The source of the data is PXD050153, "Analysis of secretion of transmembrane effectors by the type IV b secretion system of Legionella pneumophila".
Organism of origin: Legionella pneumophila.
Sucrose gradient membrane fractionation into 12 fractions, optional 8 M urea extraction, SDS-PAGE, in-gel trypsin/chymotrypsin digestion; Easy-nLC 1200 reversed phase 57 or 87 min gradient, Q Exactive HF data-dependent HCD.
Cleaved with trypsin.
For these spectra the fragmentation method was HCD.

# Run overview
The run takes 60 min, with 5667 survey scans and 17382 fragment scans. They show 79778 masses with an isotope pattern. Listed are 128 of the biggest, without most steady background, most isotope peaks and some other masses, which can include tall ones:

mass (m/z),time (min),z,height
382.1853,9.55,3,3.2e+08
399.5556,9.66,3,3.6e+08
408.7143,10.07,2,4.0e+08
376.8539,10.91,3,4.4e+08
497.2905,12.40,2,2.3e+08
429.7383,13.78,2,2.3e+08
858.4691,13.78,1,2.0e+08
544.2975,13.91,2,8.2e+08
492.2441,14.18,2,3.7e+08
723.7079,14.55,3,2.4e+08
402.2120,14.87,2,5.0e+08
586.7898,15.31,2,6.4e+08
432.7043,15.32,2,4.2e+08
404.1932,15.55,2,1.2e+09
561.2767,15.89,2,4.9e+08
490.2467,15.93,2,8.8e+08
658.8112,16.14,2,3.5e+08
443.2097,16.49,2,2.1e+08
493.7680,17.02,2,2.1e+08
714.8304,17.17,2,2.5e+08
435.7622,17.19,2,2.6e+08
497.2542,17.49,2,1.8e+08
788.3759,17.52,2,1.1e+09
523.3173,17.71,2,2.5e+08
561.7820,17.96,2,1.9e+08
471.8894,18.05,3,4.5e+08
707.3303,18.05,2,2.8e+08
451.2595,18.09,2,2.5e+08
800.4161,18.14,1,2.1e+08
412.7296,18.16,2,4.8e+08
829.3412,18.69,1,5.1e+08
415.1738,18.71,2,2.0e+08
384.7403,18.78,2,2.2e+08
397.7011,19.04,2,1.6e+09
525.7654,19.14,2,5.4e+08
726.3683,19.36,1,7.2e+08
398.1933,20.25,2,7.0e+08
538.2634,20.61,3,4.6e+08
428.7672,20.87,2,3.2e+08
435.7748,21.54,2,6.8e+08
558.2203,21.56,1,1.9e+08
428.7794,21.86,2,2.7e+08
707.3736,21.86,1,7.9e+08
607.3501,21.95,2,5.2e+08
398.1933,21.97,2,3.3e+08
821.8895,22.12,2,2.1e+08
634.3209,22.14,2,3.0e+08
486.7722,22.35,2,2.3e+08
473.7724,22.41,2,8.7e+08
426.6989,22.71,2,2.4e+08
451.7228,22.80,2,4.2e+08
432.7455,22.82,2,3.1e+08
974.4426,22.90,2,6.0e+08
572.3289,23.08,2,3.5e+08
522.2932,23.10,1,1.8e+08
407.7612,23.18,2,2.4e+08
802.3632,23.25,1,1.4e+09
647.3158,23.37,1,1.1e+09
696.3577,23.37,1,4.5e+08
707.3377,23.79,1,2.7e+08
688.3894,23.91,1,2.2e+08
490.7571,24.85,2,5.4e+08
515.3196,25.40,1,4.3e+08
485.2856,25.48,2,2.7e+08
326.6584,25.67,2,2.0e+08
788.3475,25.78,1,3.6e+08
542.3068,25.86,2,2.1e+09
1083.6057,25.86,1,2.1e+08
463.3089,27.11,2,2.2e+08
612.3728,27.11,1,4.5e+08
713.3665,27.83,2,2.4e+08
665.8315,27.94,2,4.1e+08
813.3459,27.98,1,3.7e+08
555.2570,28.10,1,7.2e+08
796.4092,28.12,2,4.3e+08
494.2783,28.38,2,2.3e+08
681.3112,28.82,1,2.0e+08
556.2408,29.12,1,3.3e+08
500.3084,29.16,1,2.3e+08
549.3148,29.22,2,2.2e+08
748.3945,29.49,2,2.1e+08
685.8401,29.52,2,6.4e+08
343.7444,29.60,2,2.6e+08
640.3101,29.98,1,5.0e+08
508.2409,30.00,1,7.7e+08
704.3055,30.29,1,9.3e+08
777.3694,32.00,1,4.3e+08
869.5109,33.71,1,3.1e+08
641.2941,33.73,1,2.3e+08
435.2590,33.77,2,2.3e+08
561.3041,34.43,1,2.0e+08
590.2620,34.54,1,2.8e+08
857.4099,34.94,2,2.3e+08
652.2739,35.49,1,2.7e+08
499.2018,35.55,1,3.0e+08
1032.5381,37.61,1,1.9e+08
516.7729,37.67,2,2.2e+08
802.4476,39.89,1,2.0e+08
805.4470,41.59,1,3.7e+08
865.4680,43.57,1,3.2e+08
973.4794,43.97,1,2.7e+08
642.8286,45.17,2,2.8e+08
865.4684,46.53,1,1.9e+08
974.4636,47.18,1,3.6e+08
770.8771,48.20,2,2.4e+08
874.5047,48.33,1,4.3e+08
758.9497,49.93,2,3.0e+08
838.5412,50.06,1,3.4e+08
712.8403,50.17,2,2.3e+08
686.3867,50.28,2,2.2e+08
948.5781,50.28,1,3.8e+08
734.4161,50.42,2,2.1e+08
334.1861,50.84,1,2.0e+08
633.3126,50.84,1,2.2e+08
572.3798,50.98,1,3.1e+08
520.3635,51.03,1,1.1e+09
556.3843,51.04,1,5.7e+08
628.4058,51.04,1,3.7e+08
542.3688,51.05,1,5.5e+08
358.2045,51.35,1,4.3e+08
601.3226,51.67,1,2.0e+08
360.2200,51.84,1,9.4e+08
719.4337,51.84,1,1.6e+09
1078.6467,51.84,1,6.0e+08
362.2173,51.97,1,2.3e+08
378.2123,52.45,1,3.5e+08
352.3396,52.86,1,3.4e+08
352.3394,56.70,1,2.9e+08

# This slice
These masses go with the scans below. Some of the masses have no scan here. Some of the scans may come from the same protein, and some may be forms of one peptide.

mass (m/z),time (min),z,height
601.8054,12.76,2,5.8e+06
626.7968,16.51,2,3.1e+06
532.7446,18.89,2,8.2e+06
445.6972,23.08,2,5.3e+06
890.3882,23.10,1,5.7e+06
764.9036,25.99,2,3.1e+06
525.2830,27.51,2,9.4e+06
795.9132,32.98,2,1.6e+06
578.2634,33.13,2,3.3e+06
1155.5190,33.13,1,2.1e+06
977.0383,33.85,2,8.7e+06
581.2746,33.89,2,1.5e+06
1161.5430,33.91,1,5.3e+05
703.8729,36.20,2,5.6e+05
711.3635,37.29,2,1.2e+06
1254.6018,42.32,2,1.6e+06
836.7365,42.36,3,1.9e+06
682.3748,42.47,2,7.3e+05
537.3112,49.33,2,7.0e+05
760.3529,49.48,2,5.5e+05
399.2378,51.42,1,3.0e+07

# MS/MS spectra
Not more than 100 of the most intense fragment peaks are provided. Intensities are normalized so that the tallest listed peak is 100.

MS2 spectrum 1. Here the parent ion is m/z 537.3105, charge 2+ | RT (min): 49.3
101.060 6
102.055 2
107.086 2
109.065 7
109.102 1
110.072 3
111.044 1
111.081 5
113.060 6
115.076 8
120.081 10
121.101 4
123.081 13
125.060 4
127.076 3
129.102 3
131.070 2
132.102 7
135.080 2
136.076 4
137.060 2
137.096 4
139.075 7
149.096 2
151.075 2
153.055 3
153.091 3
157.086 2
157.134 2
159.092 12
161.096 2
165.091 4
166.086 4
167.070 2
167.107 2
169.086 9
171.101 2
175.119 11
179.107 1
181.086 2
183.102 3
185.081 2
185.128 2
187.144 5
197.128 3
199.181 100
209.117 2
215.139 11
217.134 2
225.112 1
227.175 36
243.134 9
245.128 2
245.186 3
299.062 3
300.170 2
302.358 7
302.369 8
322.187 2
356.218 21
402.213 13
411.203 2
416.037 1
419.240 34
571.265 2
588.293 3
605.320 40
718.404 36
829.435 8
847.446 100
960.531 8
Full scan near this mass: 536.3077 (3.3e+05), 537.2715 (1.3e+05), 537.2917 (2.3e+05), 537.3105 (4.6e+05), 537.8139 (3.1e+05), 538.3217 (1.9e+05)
Matched peaks:
imm(E) 102.055
imm(F) 120.081
imm(W) 159.092
y(1) 175.119
a(2) 199.181
int. IE-CO 215.139
int. PF-CO 217.134
b(2) 227.175
int. IE 243.134
int. PF 245.128
int. IW 300.170
y(2) 322.187
b(3) 356.218
y(3)-NH3 402.213
y(3) 419.240
y(4)-NH3 588.293
y(4) 605.320
y(5) 718.404
y(6)-H2O 829.435
y(6) 847.446
y(7) 960.531
Ranking:
#1 LIEIWPFR, probability 0.99
Protein: LssY-like C-terminal domain-containing protein (JBJ86_03305, A0AAN5PFB9)

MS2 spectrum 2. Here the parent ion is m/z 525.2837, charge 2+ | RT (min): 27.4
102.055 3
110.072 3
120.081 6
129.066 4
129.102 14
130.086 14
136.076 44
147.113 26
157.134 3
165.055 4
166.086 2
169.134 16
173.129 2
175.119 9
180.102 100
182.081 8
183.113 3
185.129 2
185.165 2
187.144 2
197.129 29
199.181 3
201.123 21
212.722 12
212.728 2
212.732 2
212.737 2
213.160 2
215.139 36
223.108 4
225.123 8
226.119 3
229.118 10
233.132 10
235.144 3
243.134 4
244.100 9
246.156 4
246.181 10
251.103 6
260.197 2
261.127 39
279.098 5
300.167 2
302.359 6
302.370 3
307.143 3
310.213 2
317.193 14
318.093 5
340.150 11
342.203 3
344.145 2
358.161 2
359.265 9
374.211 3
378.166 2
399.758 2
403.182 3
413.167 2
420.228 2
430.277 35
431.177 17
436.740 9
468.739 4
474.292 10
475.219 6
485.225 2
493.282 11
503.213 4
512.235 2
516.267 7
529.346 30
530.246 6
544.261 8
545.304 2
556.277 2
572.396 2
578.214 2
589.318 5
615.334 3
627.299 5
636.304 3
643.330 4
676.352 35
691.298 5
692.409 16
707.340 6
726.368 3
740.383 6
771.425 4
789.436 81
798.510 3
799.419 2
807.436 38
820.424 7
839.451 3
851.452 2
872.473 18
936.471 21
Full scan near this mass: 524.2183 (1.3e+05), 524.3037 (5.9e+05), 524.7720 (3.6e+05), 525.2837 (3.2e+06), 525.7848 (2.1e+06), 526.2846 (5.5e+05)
Matched peaks:
y(1)-H2O 129.102
y(1)-NH3 130.086
y(1) 147.113
b(2)-CH4SO 197.129
a(2) 233.132
y(2) 246.181
b(2) 261.127
b(3)-CH4SO 310.213
int. SDD 318.093
int. DDL 344.145
y(3) 359.265
b(3) 374.211
int. LSDD 431.177
y(8)-CH4SO^2 436.740
y(8)^2 468.739
y(4) 474.292
parent-CH4SO^2 493.282
y(5) 589.318
b(6)-CH4SO 627.299
y(6) 676.352
b(6) 691.298
b(7)-CH4SO 740.383
y(7)-H2O 771.425
y(7) 789.436
b(8)-CH4SO 839.451
y(8)-CH4SO 872.473
y(8) 936.471
Ranking:
#1 IM[+15.9949]LSDDLVK, probability 0.99
Protein: LssY-like C-terminal domain-containing protein (JBJ86_03305, A0AAN5PFB9)

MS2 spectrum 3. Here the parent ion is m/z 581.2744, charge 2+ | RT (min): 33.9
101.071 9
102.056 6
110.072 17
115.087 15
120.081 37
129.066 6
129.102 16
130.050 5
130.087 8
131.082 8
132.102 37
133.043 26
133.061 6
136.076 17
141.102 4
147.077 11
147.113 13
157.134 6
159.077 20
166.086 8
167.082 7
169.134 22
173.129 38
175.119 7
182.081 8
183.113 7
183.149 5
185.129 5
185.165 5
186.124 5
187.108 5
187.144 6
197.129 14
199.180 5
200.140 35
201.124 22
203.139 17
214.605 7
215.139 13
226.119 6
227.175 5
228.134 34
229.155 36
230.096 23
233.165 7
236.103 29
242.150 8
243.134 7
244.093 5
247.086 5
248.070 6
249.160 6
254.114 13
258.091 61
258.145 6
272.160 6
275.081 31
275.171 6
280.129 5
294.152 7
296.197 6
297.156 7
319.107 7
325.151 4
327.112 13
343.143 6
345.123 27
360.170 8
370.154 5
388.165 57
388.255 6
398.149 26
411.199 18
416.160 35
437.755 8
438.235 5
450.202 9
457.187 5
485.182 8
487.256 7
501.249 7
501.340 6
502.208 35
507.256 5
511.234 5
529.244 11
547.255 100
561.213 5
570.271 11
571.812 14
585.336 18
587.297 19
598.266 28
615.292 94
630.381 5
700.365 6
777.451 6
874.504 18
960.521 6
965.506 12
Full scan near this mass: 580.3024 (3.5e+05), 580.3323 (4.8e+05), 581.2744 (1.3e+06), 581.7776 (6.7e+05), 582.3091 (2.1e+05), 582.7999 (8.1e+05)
Matched peaks:
y(1) 132.102
imm(C(cam)) 133.043
y(2)-H2O 185.129
a(2) 200.140
y(2) 203.139
b(2) 228.134
y(3)-H2O 272.160
int. C[+57.0215]SA 319.107
int. PC[+57.0215]S-H2O 327.112
int. PC[+57.0215]S 345.123
a(3) 360.170
b(3)-H2O 370.154
b(3) 388.165
int. PC[+57.0215]SA 416.160
y(4) 450.202
b(4)-NH3 485.182
int. LC[+57.0215]NI 501.249
b(4) 502.208
y(5)-H2O 529.244
y(5) 547.255
a(5) 587.297
b(5)-NH3 598.266
b(5) 615.292
Ranking:
#1 NLC[+57.0215]NIPC[+57.0215]SAL, probability 0.99
Protein: Lysozyme C (LYZ, P00698, Gallus gallus), a common contaminant

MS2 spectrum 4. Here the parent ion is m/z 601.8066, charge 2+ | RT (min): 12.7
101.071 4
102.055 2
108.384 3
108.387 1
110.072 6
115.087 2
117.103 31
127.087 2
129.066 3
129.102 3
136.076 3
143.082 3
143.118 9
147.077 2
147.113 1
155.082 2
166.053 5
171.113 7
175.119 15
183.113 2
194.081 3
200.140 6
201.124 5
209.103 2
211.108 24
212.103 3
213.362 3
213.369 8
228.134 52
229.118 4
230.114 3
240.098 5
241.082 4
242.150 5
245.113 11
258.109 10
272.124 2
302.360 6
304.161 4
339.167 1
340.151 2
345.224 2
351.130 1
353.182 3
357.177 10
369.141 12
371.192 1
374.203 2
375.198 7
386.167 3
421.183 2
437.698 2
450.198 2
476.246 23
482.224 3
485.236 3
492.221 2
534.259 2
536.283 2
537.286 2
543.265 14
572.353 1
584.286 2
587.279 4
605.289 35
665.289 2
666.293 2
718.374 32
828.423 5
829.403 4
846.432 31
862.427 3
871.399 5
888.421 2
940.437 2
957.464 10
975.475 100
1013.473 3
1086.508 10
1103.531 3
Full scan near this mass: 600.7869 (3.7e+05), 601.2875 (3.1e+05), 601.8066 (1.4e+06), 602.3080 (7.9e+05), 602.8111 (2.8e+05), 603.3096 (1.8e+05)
Matched peaks:
imm(Q) 101.071
imm(E) 102.055
y(1) 175.119
a(2) 200.140
b(2)-NH3 211.108
b(2) 228.134
int. QE-CO 230.114
int. QE-H2O 240.098
int. QL 242.150
int. QE 258.109
y(2) 304.161
b(3)-H2O 339.167
b(3)-NH3 340.151
int. EQL-H2O 353.182
b(3) 357.177
int. EQL 371.192
y(3) 375.198
int. QEQ 386.167
y(4) 476.246
b(4) 485.236
y(9)-H2O^2 543.265
y(5)-H2O 587.279
y(5) 605.289
y(6) 718.374
y(7)-NH3 829.403
y(7) 846.432
y(8)-H2O 957.464
y(8) 975.475
y(9)-NH3 1086.508
y(9) 1103.531
Ranking:
#1 VQEQLETAER, probability 0.99
Protein: ATP synthase subunit b (atpF, Q5ZWN6)

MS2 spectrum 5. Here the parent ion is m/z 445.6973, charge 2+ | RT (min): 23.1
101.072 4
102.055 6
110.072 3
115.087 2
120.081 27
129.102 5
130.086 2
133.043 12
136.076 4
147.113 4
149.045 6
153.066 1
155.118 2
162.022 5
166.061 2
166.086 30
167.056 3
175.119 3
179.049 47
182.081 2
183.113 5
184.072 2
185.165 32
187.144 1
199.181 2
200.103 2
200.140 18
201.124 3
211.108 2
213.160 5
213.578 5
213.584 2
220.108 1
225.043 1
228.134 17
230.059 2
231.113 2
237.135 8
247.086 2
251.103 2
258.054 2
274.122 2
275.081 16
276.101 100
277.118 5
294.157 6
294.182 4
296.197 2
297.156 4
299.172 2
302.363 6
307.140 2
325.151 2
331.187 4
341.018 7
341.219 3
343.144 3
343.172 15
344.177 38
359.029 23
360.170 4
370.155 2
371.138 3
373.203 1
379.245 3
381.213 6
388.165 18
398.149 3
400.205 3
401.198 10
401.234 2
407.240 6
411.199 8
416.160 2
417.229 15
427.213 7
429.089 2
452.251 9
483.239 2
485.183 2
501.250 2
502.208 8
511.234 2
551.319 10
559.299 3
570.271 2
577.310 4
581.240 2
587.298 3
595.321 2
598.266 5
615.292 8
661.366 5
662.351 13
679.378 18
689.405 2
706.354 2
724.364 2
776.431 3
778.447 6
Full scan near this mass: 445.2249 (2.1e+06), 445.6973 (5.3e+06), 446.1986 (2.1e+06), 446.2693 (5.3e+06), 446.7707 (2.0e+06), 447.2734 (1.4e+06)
Compared with scan 3, the neutral mass is about 271.15 Da lighter. Recurring here: scan 3's b(2), b(3), b(4) and b(5). Shifted by that mass: scan 3's y(4) to 179.049 (y(1) here), y(5) to 276.101 (y(2) here).
Matched peaks:
imm(C(cam)) 133.043
y(1) 179.049
a(2) 200.140
b(2)-NH3 211.108
b(2) 228.134
y(2) 276.101
a(3) 360.170
b(3)-H2O 370.155
b(3)-NH3 371.138
b(3) 388.165
b(4)-NH3 485.183
int. LC[+57.0215]NI 501.250
b(4) 502.208
a(5) 587.298
b(5)-NH3 598.266
b(5) 615.292
Ranking:
#1 NLC[+57.0215]NIPC[+57.0215], probability 0.95
Protein: Lysozyme C (LYZ, P00698, Gallus gallus), a common contaminant

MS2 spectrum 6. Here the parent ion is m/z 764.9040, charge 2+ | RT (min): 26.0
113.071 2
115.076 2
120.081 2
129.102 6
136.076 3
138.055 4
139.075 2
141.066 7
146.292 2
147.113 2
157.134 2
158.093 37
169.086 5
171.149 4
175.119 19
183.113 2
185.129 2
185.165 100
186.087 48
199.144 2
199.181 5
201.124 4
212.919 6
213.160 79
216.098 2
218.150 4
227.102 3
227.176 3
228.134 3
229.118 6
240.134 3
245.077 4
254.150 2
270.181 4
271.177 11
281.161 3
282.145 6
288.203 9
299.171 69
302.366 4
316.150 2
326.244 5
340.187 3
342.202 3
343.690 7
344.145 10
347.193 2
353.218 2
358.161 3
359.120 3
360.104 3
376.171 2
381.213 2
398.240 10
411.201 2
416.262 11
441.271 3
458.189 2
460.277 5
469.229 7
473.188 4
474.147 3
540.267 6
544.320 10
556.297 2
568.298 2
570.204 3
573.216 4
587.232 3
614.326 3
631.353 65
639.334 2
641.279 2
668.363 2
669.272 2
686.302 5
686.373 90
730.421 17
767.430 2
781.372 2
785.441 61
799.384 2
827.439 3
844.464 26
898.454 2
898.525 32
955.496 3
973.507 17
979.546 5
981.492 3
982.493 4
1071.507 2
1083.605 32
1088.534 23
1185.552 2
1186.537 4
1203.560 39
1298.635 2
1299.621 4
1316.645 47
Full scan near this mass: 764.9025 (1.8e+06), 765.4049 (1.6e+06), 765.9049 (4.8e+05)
Matched peaks:
y(1)-NH3 158.093
y(1) 175.119
a(2) 185.165
int. IL-CO 199.181
int. LD-CO 201.124
b(2) 213.160
int. SQ 216.098
int. IL 227.176
int. LD 229.118
int. DE 245.077
y(2)-NH3 271.177
y(2) 288.203
b(3) 326.244
int. ILD 342.202
int. LDD 344.145
int. DEN 359.120
int. DDE 360.104
y(3) 416.262
b(4) 441.271
int. DENV 458.189
int. LDDE 473.188
int. DDEN 474.147
y(4) 544.320
b(5) 556.297
y(5)-NH3 614.326
y(5) 631.353
y(6) 730.421
b(7)-H2O 781.372
b(7) 799.384
y(7)-NH3 827.439
y(7) 844.464
b(8) 898.454
y(8)-H2O 955.496
y(8) 973.507
y(9)-NH3 1071.507
y(9) 1088.534
y(10)-H2O 1185.552
y(10)-NH3 1186.537
y(10) 1203.560
y(11)-H2O 1298.635
y(11)-NH3 1299.621
y(11) 1316.645
Ranking:
#1 VILDDENVSQQIR, probability 0.99
Protein: Cytidylate kinase (cmk, A0AAN5PH78)

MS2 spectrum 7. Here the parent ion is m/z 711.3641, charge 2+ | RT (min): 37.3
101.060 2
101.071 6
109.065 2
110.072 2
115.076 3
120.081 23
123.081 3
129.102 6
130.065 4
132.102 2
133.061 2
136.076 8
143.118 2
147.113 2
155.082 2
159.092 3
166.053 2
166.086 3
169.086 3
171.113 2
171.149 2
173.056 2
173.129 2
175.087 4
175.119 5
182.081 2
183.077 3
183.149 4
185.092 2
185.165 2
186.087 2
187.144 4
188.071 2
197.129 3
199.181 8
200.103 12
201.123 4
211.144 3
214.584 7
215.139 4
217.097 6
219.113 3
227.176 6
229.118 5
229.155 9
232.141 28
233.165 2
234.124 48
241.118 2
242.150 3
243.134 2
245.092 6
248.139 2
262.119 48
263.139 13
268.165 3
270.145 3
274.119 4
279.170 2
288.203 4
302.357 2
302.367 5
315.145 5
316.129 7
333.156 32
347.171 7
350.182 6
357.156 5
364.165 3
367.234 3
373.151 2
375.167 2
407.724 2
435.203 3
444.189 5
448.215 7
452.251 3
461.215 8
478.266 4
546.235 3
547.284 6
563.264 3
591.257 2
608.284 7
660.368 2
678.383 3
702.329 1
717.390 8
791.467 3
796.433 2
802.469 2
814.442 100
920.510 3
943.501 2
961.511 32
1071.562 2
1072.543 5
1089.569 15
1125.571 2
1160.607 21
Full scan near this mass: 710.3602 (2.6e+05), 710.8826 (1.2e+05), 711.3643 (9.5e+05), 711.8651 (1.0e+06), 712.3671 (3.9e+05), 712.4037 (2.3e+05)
Matched peaks:
imm(Q) 101.071
imm(F) 120.081
int. GL-CO 143.118
int. PG 155.082
int. GL 171.113
int. DG 173.056
int. VT-CO 173.129
y(1) 175.119
int. AQ 200.103
int. VT 201.123
int. FA 219.113
y(2) 232.141
a(2) 234.124
b(2)-NH3 245.092
b(2) 262.119
int. PGL 268.165
b(3)-H2O 315.145
b(3)-NH3 316.129
b(3) 333.156
y(3) 347.171
int. PGLV 367.234
y(8)^2 407.724
b(4)-NH3 444.189
y(4) 448.215
b(4) 461.215
y(5) 547.284
b(5)-NH3 591.257
b(5) 608.284
y(6) 660.368
y(7) 717.390
y(8)-H2O 796.433
y(8) 814.442
y(9)-H2O 943.501
y(9) 961.511
y(10)-H2O 1071.562
y(10)-NH3 1072.543
y(10) 1089.569
y(11) 1160.607
Ranking:
#1 NFAQFPGLVTDGR, probability 0.99
Protein: Cytidylate kinase (cmk, A0AAN5PH78)

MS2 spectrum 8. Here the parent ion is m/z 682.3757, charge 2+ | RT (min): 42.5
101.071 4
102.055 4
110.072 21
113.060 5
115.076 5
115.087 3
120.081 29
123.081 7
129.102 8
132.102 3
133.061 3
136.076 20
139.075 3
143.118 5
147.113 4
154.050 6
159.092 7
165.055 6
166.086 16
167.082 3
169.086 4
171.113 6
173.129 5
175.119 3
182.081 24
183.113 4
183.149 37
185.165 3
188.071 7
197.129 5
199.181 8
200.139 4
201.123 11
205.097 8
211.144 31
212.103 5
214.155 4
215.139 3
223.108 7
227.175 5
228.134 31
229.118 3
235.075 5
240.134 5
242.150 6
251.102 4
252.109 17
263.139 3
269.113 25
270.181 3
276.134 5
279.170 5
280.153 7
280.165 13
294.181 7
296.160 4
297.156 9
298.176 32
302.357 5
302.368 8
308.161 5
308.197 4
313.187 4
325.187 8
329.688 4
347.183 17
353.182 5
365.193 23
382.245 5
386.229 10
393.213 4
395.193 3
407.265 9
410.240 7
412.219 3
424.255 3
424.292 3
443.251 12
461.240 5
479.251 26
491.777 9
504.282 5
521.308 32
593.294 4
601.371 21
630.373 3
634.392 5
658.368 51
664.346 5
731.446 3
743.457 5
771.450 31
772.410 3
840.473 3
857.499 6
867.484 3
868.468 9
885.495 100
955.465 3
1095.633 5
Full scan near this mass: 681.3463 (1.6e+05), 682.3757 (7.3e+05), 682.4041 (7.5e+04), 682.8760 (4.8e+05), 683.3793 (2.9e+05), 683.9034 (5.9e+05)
Matched peaks:
imm(H) 110.072
imm(Y) 136.076
int. LS-CO 173.129
y(1) 182.081
int. LS-H2O 183.113
int. LP-CO 183.149
int. PV 197.129
int. NL-CO 200.139
int. LS 201.123
int. LP 211.144
int. NP 212.103
int. NL 228.134
y(2)-H2O 251.102
b(2) 252.109
y(2) 269.113
int. PLS-H2O 280.165
int. PPV 294.181
int. PLS 298.176
int. LPP 308.197
int. NLP 325.187
b(6)^2 329.688
b(3)-H2O 347.183
b(3) 365.193
b(7)^2 386.229
int. LPPV 407.265
int. NPLS 412.219
int. PVLN 424.255
b(8)^2 443.251
y(4)-H2O 461.240
y(4) 479.251
b(9)^2 491.777
int. PPVLN 521.308
y(5) 593.294
a(6) 630.373
int. PVLNPL 634.392
b(6) 658.368
a(7) 743.457
b(7) 771.450
a(8) 857.499
b(8)-H2O 867.484
b(8)-NH3 868.468
b(8) 885.495
b(10) 1095.633
Ranking:
#1 HNLPPVLNPLSY, probability 0.99
Protein: LssY-like C-terminal domain-containing protein (JBJ86_03305, A0AAN5PFB9)

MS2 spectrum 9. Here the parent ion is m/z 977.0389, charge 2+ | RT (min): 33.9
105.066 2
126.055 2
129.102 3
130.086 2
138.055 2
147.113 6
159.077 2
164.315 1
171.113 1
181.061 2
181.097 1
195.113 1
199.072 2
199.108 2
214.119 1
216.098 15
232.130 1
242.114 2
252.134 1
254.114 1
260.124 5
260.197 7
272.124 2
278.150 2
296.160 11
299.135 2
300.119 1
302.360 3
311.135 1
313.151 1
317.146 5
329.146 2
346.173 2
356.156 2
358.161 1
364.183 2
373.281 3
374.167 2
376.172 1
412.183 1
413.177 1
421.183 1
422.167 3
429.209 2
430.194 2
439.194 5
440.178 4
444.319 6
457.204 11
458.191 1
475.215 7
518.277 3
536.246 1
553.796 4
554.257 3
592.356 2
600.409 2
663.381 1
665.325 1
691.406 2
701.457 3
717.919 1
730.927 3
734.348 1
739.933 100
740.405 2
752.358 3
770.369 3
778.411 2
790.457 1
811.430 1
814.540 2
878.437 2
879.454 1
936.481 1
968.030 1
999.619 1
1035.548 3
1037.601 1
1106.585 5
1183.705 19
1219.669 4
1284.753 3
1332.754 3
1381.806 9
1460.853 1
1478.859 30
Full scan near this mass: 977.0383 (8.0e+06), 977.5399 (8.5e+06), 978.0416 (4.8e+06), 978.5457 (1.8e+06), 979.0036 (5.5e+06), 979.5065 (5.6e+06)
Matched peaks: none
Ranking: no reliable match

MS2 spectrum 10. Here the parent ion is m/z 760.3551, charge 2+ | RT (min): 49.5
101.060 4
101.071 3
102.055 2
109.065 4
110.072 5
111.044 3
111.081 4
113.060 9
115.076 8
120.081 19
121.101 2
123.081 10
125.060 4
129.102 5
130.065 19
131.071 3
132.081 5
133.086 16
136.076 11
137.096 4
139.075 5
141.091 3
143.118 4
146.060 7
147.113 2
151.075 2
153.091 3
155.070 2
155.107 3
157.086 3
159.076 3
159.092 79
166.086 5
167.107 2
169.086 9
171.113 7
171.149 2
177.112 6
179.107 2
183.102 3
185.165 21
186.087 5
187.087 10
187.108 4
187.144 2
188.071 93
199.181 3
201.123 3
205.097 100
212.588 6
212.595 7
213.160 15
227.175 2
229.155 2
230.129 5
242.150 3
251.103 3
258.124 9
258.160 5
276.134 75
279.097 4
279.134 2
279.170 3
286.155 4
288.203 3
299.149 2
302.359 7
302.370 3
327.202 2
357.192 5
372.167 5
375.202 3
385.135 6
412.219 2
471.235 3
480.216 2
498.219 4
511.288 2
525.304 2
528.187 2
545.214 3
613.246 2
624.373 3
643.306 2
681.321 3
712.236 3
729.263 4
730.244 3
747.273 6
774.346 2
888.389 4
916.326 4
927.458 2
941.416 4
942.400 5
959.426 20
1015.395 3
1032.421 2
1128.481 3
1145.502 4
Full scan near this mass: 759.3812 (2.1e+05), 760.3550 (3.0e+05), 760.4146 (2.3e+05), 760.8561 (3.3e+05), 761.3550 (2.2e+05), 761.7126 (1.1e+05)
Matched peaks:
int. VA-CO 143.118
imm(W) 159.092
int. VA 171.113
a(2) 185.165
int. NA 186.087
y(1)-H2O 187.087
int. VS 187.108
y(1) 205.097
b(2) 213.160
y(2)-H2O 258.124
int. WV-CO 258.160
y(2) 276.134
int. WV 286.155
y(3)-H2O 357.192
int. NAW 372.167
y(3) 375.202
int. NAWV 471.235
b(7) 643.306
b(8) 774.346
b(9) 888.389
b(10)-H2O 941.416
b(10)-NH3 942.400
b(10) 959.426
b(11)-NH3 1128.481
b(11) 1145.502
Ranking:
#1 IVSDGNGMNAWVAW, probability 0.99
Protein: Lysozyme C (LYZ, P00698, Gallus gallus), a common contaminant

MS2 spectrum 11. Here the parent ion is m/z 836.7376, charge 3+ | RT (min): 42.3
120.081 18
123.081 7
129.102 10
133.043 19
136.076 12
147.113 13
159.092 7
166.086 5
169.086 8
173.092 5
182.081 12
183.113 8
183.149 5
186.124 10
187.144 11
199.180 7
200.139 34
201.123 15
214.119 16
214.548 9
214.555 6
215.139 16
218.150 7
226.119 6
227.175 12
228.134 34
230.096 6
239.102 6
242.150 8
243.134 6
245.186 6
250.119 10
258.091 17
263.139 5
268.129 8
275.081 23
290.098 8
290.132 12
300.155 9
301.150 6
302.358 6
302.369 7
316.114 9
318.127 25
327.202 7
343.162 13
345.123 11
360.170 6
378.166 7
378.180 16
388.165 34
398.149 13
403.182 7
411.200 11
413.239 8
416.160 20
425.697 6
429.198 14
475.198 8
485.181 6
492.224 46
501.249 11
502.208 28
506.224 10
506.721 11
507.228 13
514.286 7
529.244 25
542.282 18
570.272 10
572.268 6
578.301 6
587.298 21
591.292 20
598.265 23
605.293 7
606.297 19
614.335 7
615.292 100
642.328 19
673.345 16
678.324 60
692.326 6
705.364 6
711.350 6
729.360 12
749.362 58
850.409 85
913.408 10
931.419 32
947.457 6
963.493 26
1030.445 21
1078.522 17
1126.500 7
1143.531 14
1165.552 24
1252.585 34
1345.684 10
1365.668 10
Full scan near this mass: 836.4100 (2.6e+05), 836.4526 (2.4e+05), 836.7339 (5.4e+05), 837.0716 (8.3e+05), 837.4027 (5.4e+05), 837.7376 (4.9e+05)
Compared with scan 3, this peptide measures about 1346.66 Da heavier. Shared peaks include scan 3's b(2), b(3), b(4) and b(5).
Matched peaks:
y(1)-H2O 129.102
imm(C(cam)) 133.043
y(1) 147.113
int. TA 173.092
int. VN-CO 186.124
int. IT-CO 187.144
int. LL-CO 199.180
a(2) 200.139
y(2)-NH3 201.123
int. VN 214.119
int. IT 215.139
y(2) 218.150
int. LL 227.175
b(2) 228.134
int. PC[+57.0215]-CO 230.096
int. PC[+57.0215] 258.091
int. C[+57.0215]N 275.081
int. SSD 290.098
int. SVN 301.150
int. PC[+57.0215]S 345.123
a(3) 360.170
y(3) 378.180
b(3) 388.165
int. LSSD 403.182
int. PC[+57.0215]SA 416.160
y(4)-NH3 475.198
b(4)-NH3 485.181
y(4) 492.224
int. LC[+57.0215]NI 501.249
b(4) 502.208
int. PC[+57.0215]SAL 529.244
a(5) 587.298
y(5) 591.292
b(5)-NH3 598.265
b(5) 615.292
int. PC[+57.0215]SALL 642.328
y(6) 678.324
y(7) 749.362
y(8) 850.409
y(18)^2 947.457
y(9) 963.493
b(9) 1030.445
y(10) 1078.522
b(10)-NH3 1126.500
b(10) 1143.531
y(11) 1165.552
y(12) 1252.585
y(13) 1365.668
Ranking:
#1 NLC[+57.0215]NIPC[+57.0215]SALLSSDITASVNC[+57.0215]AK, probability 0.99
Protein: Lysozyme C (LYZ, P00698, Gallus gallus), a common contaminant

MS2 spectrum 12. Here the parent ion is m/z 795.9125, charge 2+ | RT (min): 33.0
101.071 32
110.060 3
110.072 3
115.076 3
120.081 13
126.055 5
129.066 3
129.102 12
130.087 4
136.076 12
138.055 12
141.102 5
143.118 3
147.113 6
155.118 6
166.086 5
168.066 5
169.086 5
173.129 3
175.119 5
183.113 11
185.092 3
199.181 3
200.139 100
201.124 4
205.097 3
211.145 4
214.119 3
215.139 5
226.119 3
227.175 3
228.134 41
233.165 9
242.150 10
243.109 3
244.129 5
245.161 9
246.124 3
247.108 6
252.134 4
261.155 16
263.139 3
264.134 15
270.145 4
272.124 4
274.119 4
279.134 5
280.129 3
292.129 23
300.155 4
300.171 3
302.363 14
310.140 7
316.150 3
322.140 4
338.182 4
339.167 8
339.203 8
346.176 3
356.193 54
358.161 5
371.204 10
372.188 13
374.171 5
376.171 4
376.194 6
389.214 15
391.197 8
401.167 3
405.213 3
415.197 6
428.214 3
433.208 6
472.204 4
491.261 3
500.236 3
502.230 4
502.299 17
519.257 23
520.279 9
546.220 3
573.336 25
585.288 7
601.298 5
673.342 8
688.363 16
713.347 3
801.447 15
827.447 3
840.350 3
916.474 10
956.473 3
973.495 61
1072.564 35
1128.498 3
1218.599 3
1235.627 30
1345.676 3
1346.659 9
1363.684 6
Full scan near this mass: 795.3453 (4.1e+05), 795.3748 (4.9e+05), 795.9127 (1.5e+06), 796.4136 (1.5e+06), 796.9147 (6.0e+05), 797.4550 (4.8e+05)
Matched peaks:
imm(Q) 101.071
y(1)-H2O 129.102
y(1)-NH3 130.087
imm(Y) 136.076
y(1) 147.113
a(2) 200.139
b(2) 228.134
int. IQ 242.150
int. QN 243.109
y(2)-NH3 244.129
y(2) 261.155
int. YV 263.139
int. QY-CO 264.134
int. VGD 272.124
int. QY 292.129
int. LDA 300.155
b(3)-H2O 338.182
b(3)-NH3 339.167
b(3) 356.193
y(3)-H2O 371.204
y(3)-NH3 372.188
y(3) 389.214
int. QYV 391.197
int. GDLD 401.167
int. IQY 405.213
int. DALQ 428.214
a(4) 491.261
b(4)-NH3 502.230
y(4) 502.299
b(4) 519.257
y(5) 573.336
b(5)-NH3 601.298
y(12)-H2O^2 673.342
y(6) 688.363
y(7) 801.447
y(8) 916.474
y(9)-NH3 956.473
y(9) 973.495
y(10) 1072.564
y(11)-NH3 1218.599
y(11) 1235.627
y(12)-H2O 1345.676
y(12)-NH3 1346.659
y(12) 1363.684
Ranking:
#1 NIQYVGDLDALQNK, probability 0.99
Protein: LssY-like C-terminal domain-containing protein (JBJ86_03305, A0AAN5PFB9)

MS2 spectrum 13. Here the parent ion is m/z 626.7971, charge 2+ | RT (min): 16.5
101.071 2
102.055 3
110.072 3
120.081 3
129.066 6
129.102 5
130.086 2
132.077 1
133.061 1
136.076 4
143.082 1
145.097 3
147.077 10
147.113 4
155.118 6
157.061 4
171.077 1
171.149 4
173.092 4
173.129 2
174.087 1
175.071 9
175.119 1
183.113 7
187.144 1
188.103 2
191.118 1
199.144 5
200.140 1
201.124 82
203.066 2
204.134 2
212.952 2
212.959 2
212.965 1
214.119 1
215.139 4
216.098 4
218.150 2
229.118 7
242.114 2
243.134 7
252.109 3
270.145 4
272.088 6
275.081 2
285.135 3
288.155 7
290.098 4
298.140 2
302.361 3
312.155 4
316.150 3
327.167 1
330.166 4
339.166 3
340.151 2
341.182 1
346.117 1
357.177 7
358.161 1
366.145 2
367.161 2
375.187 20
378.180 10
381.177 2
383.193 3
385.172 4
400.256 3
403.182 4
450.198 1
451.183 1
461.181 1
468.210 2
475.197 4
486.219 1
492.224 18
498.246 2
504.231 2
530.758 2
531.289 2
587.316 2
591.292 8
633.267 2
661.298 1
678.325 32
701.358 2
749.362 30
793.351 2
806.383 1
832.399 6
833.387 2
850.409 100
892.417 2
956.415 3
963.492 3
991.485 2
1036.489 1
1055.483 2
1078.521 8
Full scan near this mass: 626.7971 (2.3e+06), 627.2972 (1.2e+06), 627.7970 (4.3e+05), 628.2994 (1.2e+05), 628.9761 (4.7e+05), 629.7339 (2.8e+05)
Relative to scan 11, this peptide measures about 1255.61 Da lighter. The peaks in common include scan 11's y(3), y(4), y(5), y(6), y(7), y(8), y(9) and y(10).
Matched peaks:
y(1)-H2O 129.102
y(1)-NH3 130.086
int. TA-CO 145.097
a(2) 147.077
y(1) 147.113
b(2)-H2O 157.061
int. TA 173.092
b(2) 175.071
int. IT-CO 187.144
y(2)-H2O 200.140
y(2)-NH3 201.124
int. SD 203.066
int. VN 214.119
int. IT 215.139
y(2) 218.150
int. DI 229.118
b(3)-H2O 272.088
int. NC[+57.0215] 275.081
b(3) 290.098
int. SDI-H2O 298.140
int. DIT-H2O 312.155
int. SDI 316.150
int. DIT 330.166
int. NC[+57.0215]A 346.117
y(7)^2 375.187
y(3) 378.180
b(4)-H2O 385.172
b(4) 403.182
int. SVNC[+57.0215] 461.181
y(4)-NH3 475.197
b(5)-H2O 486.219
y(4) 492.224
b(5) 504.231
y(10)-H2O^2 530.758
y(5) 591.292
y(6)-NH3 661.298
y(6) 678.325
y(7) 749.362
y(8)-H2O 832.399
y(8)-NH3 833.387
y(8) 850.409
y(9) 963.492
y(10) 1078.521
Ranking:
#1 SSDITASVNC[+57.0215]AK, probability 0.99
Protein: Lysozyme C (LYZ, P00698, Gallus gallus), a common contaminant

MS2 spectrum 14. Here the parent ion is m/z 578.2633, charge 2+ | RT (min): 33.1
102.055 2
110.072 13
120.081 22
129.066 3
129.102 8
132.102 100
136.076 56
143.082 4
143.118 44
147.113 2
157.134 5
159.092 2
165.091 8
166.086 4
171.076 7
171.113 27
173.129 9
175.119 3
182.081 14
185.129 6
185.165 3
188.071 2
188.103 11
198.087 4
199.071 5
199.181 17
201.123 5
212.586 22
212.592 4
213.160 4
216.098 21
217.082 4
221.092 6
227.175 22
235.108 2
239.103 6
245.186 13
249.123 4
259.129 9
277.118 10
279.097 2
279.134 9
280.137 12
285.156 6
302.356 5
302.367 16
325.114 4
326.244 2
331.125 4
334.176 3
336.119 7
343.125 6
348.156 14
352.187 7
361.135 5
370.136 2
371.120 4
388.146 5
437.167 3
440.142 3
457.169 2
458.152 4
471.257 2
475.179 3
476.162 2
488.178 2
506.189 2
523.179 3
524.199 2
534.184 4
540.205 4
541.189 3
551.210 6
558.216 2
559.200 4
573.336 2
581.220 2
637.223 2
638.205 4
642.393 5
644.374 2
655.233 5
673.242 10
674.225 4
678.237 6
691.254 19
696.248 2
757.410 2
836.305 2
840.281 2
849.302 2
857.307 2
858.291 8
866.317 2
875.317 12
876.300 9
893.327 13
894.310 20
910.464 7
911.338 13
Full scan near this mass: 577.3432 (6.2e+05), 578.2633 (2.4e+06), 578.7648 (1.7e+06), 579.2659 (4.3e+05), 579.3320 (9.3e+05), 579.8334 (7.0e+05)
Matched peaks:
y(1) 132.102
imm(Y) 136.076
a(2) 188.103
b(2)-H2O 198.087
b(2)-NH3 199.071
b(2) 216.098
y(2)-H2O 227.175
y(2) 245.186
b(3) 331.125
int. YGI 334.176
int. DYG 336.119
int. TDGS 361.135
b(4)-H2O 370.136
b(4)-NH3 371.120
b(4) 388.146
int. TDYG 437.167
b(5)-H2O 457.169
b(5)-NH3 458.152
b(5) 475.179
b(6)-H2O 558.216
b(6)-NH3 559.200
b(7)-H2O 673.242
b(7)-NH3 674.225
b(7) 691.254
b(8)-H2O 836.305
b(9)-H2O 893.327
b(9)-NH3 894.310
b(9) 911.338
Ranking:
#1 NTDGSTDYGIL, probability 0.99
Protein: Lysozyme C (LYZ, P00698, Gallus gallus), a common contaminant

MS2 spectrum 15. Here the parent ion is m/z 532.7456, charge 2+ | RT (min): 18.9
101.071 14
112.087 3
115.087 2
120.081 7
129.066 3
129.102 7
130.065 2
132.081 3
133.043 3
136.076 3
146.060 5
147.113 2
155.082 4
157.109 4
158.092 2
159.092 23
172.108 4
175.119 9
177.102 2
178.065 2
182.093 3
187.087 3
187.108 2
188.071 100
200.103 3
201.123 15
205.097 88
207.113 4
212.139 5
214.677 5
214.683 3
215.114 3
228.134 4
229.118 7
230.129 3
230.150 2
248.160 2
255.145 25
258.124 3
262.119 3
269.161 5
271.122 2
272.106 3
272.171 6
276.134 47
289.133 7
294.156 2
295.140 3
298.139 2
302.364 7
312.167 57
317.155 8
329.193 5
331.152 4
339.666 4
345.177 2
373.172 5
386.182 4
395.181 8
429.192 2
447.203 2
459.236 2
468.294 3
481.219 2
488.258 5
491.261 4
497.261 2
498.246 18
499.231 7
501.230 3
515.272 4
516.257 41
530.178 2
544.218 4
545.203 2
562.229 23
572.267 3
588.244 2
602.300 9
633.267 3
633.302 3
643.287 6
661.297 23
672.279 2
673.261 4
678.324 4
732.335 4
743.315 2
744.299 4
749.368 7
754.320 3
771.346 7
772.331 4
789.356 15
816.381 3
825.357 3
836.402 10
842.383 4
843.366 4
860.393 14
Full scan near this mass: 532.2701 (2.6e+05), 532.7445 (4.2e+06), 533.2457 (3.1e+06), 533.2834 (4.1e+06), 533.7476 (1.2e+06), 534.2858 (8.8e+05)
Matched peaks:
imm(Q) 101.071
a(1) 133.043
imm(W) 159.092
y(1)-H2O 187.087
y(1) 205.097
y(2)-H2O 258.124
b(2)-H2O 271.122
b(2)-NH3 272.106
y(2) 276.134
b(2) 289.133
b(6)^2 331.152
int. GTDV 373.172
y(3)-H2O 386.182
b(7)^2 395.181
b(4)-H2O 429.192
b(4) 447.203
b(5)-H2O 544.218
b(5)-NH3 545.203
b(5) 562.229
a(6) 633.302
b(6)-H2O 643.287
b(6) 661.297
b(7)-H2O 771.346
b(7)-NH3 772.331
b(7) 789.356
b(8)-H2O 842.383
b(8)-NH3 843.366
b(8) 860.393
Ranking:
#1 C[+57.0215]KGTDVQAW, probability 0.98
Protein: Lysozyme C (LYZ, P00698, Gallus gallus), a common contaminant

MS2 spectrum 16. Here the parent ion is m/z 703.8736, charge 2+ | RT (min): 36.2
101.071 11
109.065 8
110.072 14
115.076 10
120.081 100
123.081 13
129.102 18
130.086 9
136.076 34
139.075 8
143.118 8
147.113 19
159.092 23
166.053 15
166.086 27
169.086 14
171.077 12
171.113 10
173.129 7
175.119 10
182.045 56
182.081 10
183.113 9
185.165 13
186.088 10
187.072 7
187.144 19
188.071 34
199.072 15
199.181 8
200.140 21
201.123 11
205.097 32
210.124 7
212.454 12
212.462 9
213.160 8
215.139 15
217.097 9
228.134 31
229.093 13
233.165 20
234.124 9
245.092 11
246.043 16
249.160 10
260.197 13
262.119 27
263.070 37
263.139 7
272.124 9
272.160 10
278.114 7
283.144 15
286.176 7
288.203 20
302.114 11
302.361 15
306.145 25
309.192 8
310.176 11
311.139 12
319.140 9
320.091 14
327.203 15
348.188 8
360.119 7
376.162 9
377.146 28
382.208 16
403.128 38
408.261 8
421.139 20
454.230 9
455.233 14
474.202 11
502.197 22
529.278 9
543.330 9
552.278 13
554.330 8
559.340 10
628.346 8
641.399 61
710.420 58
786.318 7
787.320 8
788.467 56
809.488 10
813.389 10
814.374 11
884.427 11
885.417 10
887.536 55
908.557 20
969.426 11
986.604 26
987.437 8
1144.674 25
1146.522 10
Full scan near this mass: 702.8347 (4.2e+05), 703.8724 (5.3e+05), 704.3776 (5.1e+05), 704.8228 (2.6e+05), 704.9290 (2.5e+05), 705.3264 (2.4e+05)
Matched peaks:
imm(F) 120.081
y(1)-H2O 129.102
y(1)-NH3 130.086
y(1) 147.113
b(2)-CH4SO 199.072
y(2) 260.197
b(2) 263.070
b(3) 320.091
int. PNAV 382.208
b(4)-H2O 403.128
b(4) 421.139
b(5)-H2O 502.197
y(6) 641.399
y(7) 788.467
y(8) 887.536
y(9) 986.604
y(11) 1144.674
Ranking:
#1 DM[+15.9949]GTVVFPNAVLK, probability 0.99
Protein: Cytidylate kinase (cmk, A0AAN5PH78)

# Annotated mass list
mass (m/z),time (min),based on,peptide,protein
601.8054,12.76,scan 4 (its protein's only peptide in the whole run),VQEQLETAER,atpF (rests on one peptide)
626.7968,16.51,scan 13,SSDITASVNC[+57.0215]AK,"LYZ of Gallus gallus, a contaminant"
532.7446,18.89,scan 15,C[+57.0215]KGTDVQAW,"LYZ of Gallus gallus, a contaminant"
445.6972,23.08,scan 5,NLC[+57.0215]NIPC[+57.0215],"LYZ of Gallus gallus, a contaminant"
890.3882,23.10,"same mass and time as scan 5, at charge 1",NLC[+57.0215]NIPC[+57.0215],"LYZ of Gallus gallus, a contaminant"
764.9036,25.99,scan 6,VILDDENVSQQIR,cmk
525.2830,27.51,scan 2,IM[+15.9949]LSDDLVK,LssY-like C-terminal domain-containing protein (A0AAN5PFB9)
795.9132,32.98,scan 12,NIQYVGDLDALQNK,LssY-like C-terminal domain-containing protein (A0AAN5PFB9)
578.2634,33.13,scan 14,NTDGSTDYGIL,"LYZ of Gallus gallus, a contaminant"
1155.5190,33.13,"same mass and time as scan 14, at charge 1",NTDGSTDYGIL,"LYZ of Gallus gallus, a contaminant"
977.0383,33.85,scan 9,not assigned,-
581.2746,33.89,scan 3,NLC[+57.0215]NIPC[+57.0215]SAL,"LYZ of Gallus gallus, a contaminant"
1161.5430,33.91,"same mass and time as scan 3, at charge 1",NLC[+57.0215]NIPC[+57.0215]SAL,"LYZ of Gallus gallus, a contaminant"
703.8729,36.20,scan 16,DM[+15.9949]GTVVFPNAVLK,cmk
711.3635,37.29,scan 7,NFAQFPGLVTDGR,cmk
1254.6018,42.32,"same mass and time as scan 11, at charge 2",NLC[+57.0215]NIPC[+57.0215]SALLSSDITASVNC[+57.0215]AK,"LYZ of Gallus gallus, a contaminant"
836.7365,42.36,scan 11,NLC[+57.0215]NIPC[+57.0215]SALLSSDITASVNC[+57.0215]AK,"LYZ of Gallus gallus, a contaminant"
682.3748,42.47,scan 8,HNLPPVLNPLSY,LssY-like C-terminal domain-containing protein (A0AAN5PFB9)
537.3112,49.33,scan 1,LIEIWPFR,LssY-like C-terminal domain-containing protein (A0AAN5PFB9)
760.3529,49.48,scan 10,IVSDGNGMNAWVAW,"LYZ of Gallus gallus, a contaminant"
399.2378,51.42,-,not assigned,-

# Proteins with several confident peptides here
- Scans 1, 2, 8 and 12: 4 peptides of LssY-like C-terminal domain-containing protein (JBJ86_03305, A0AAN5PFB9). These scans cover residues 91-98, 522-535, 630-641 and 654-662 of its 678 residues.
- Scans 3, 5, 10, 11, 13, 14 and 15: 7 peptides of Lysozyme C (LYZ, P00698, Gallus gallus), a common contaminant. These scans cover residues 64-74, 92-114, 116-129 and 133-141 of its 147 residues.
- Scans 6, 7 and 16: 3 peptides of Cytidylate kinase (cmk, A0AAN5PH78). These scans cover residues 84-96 and 123-148 of its 231 residues.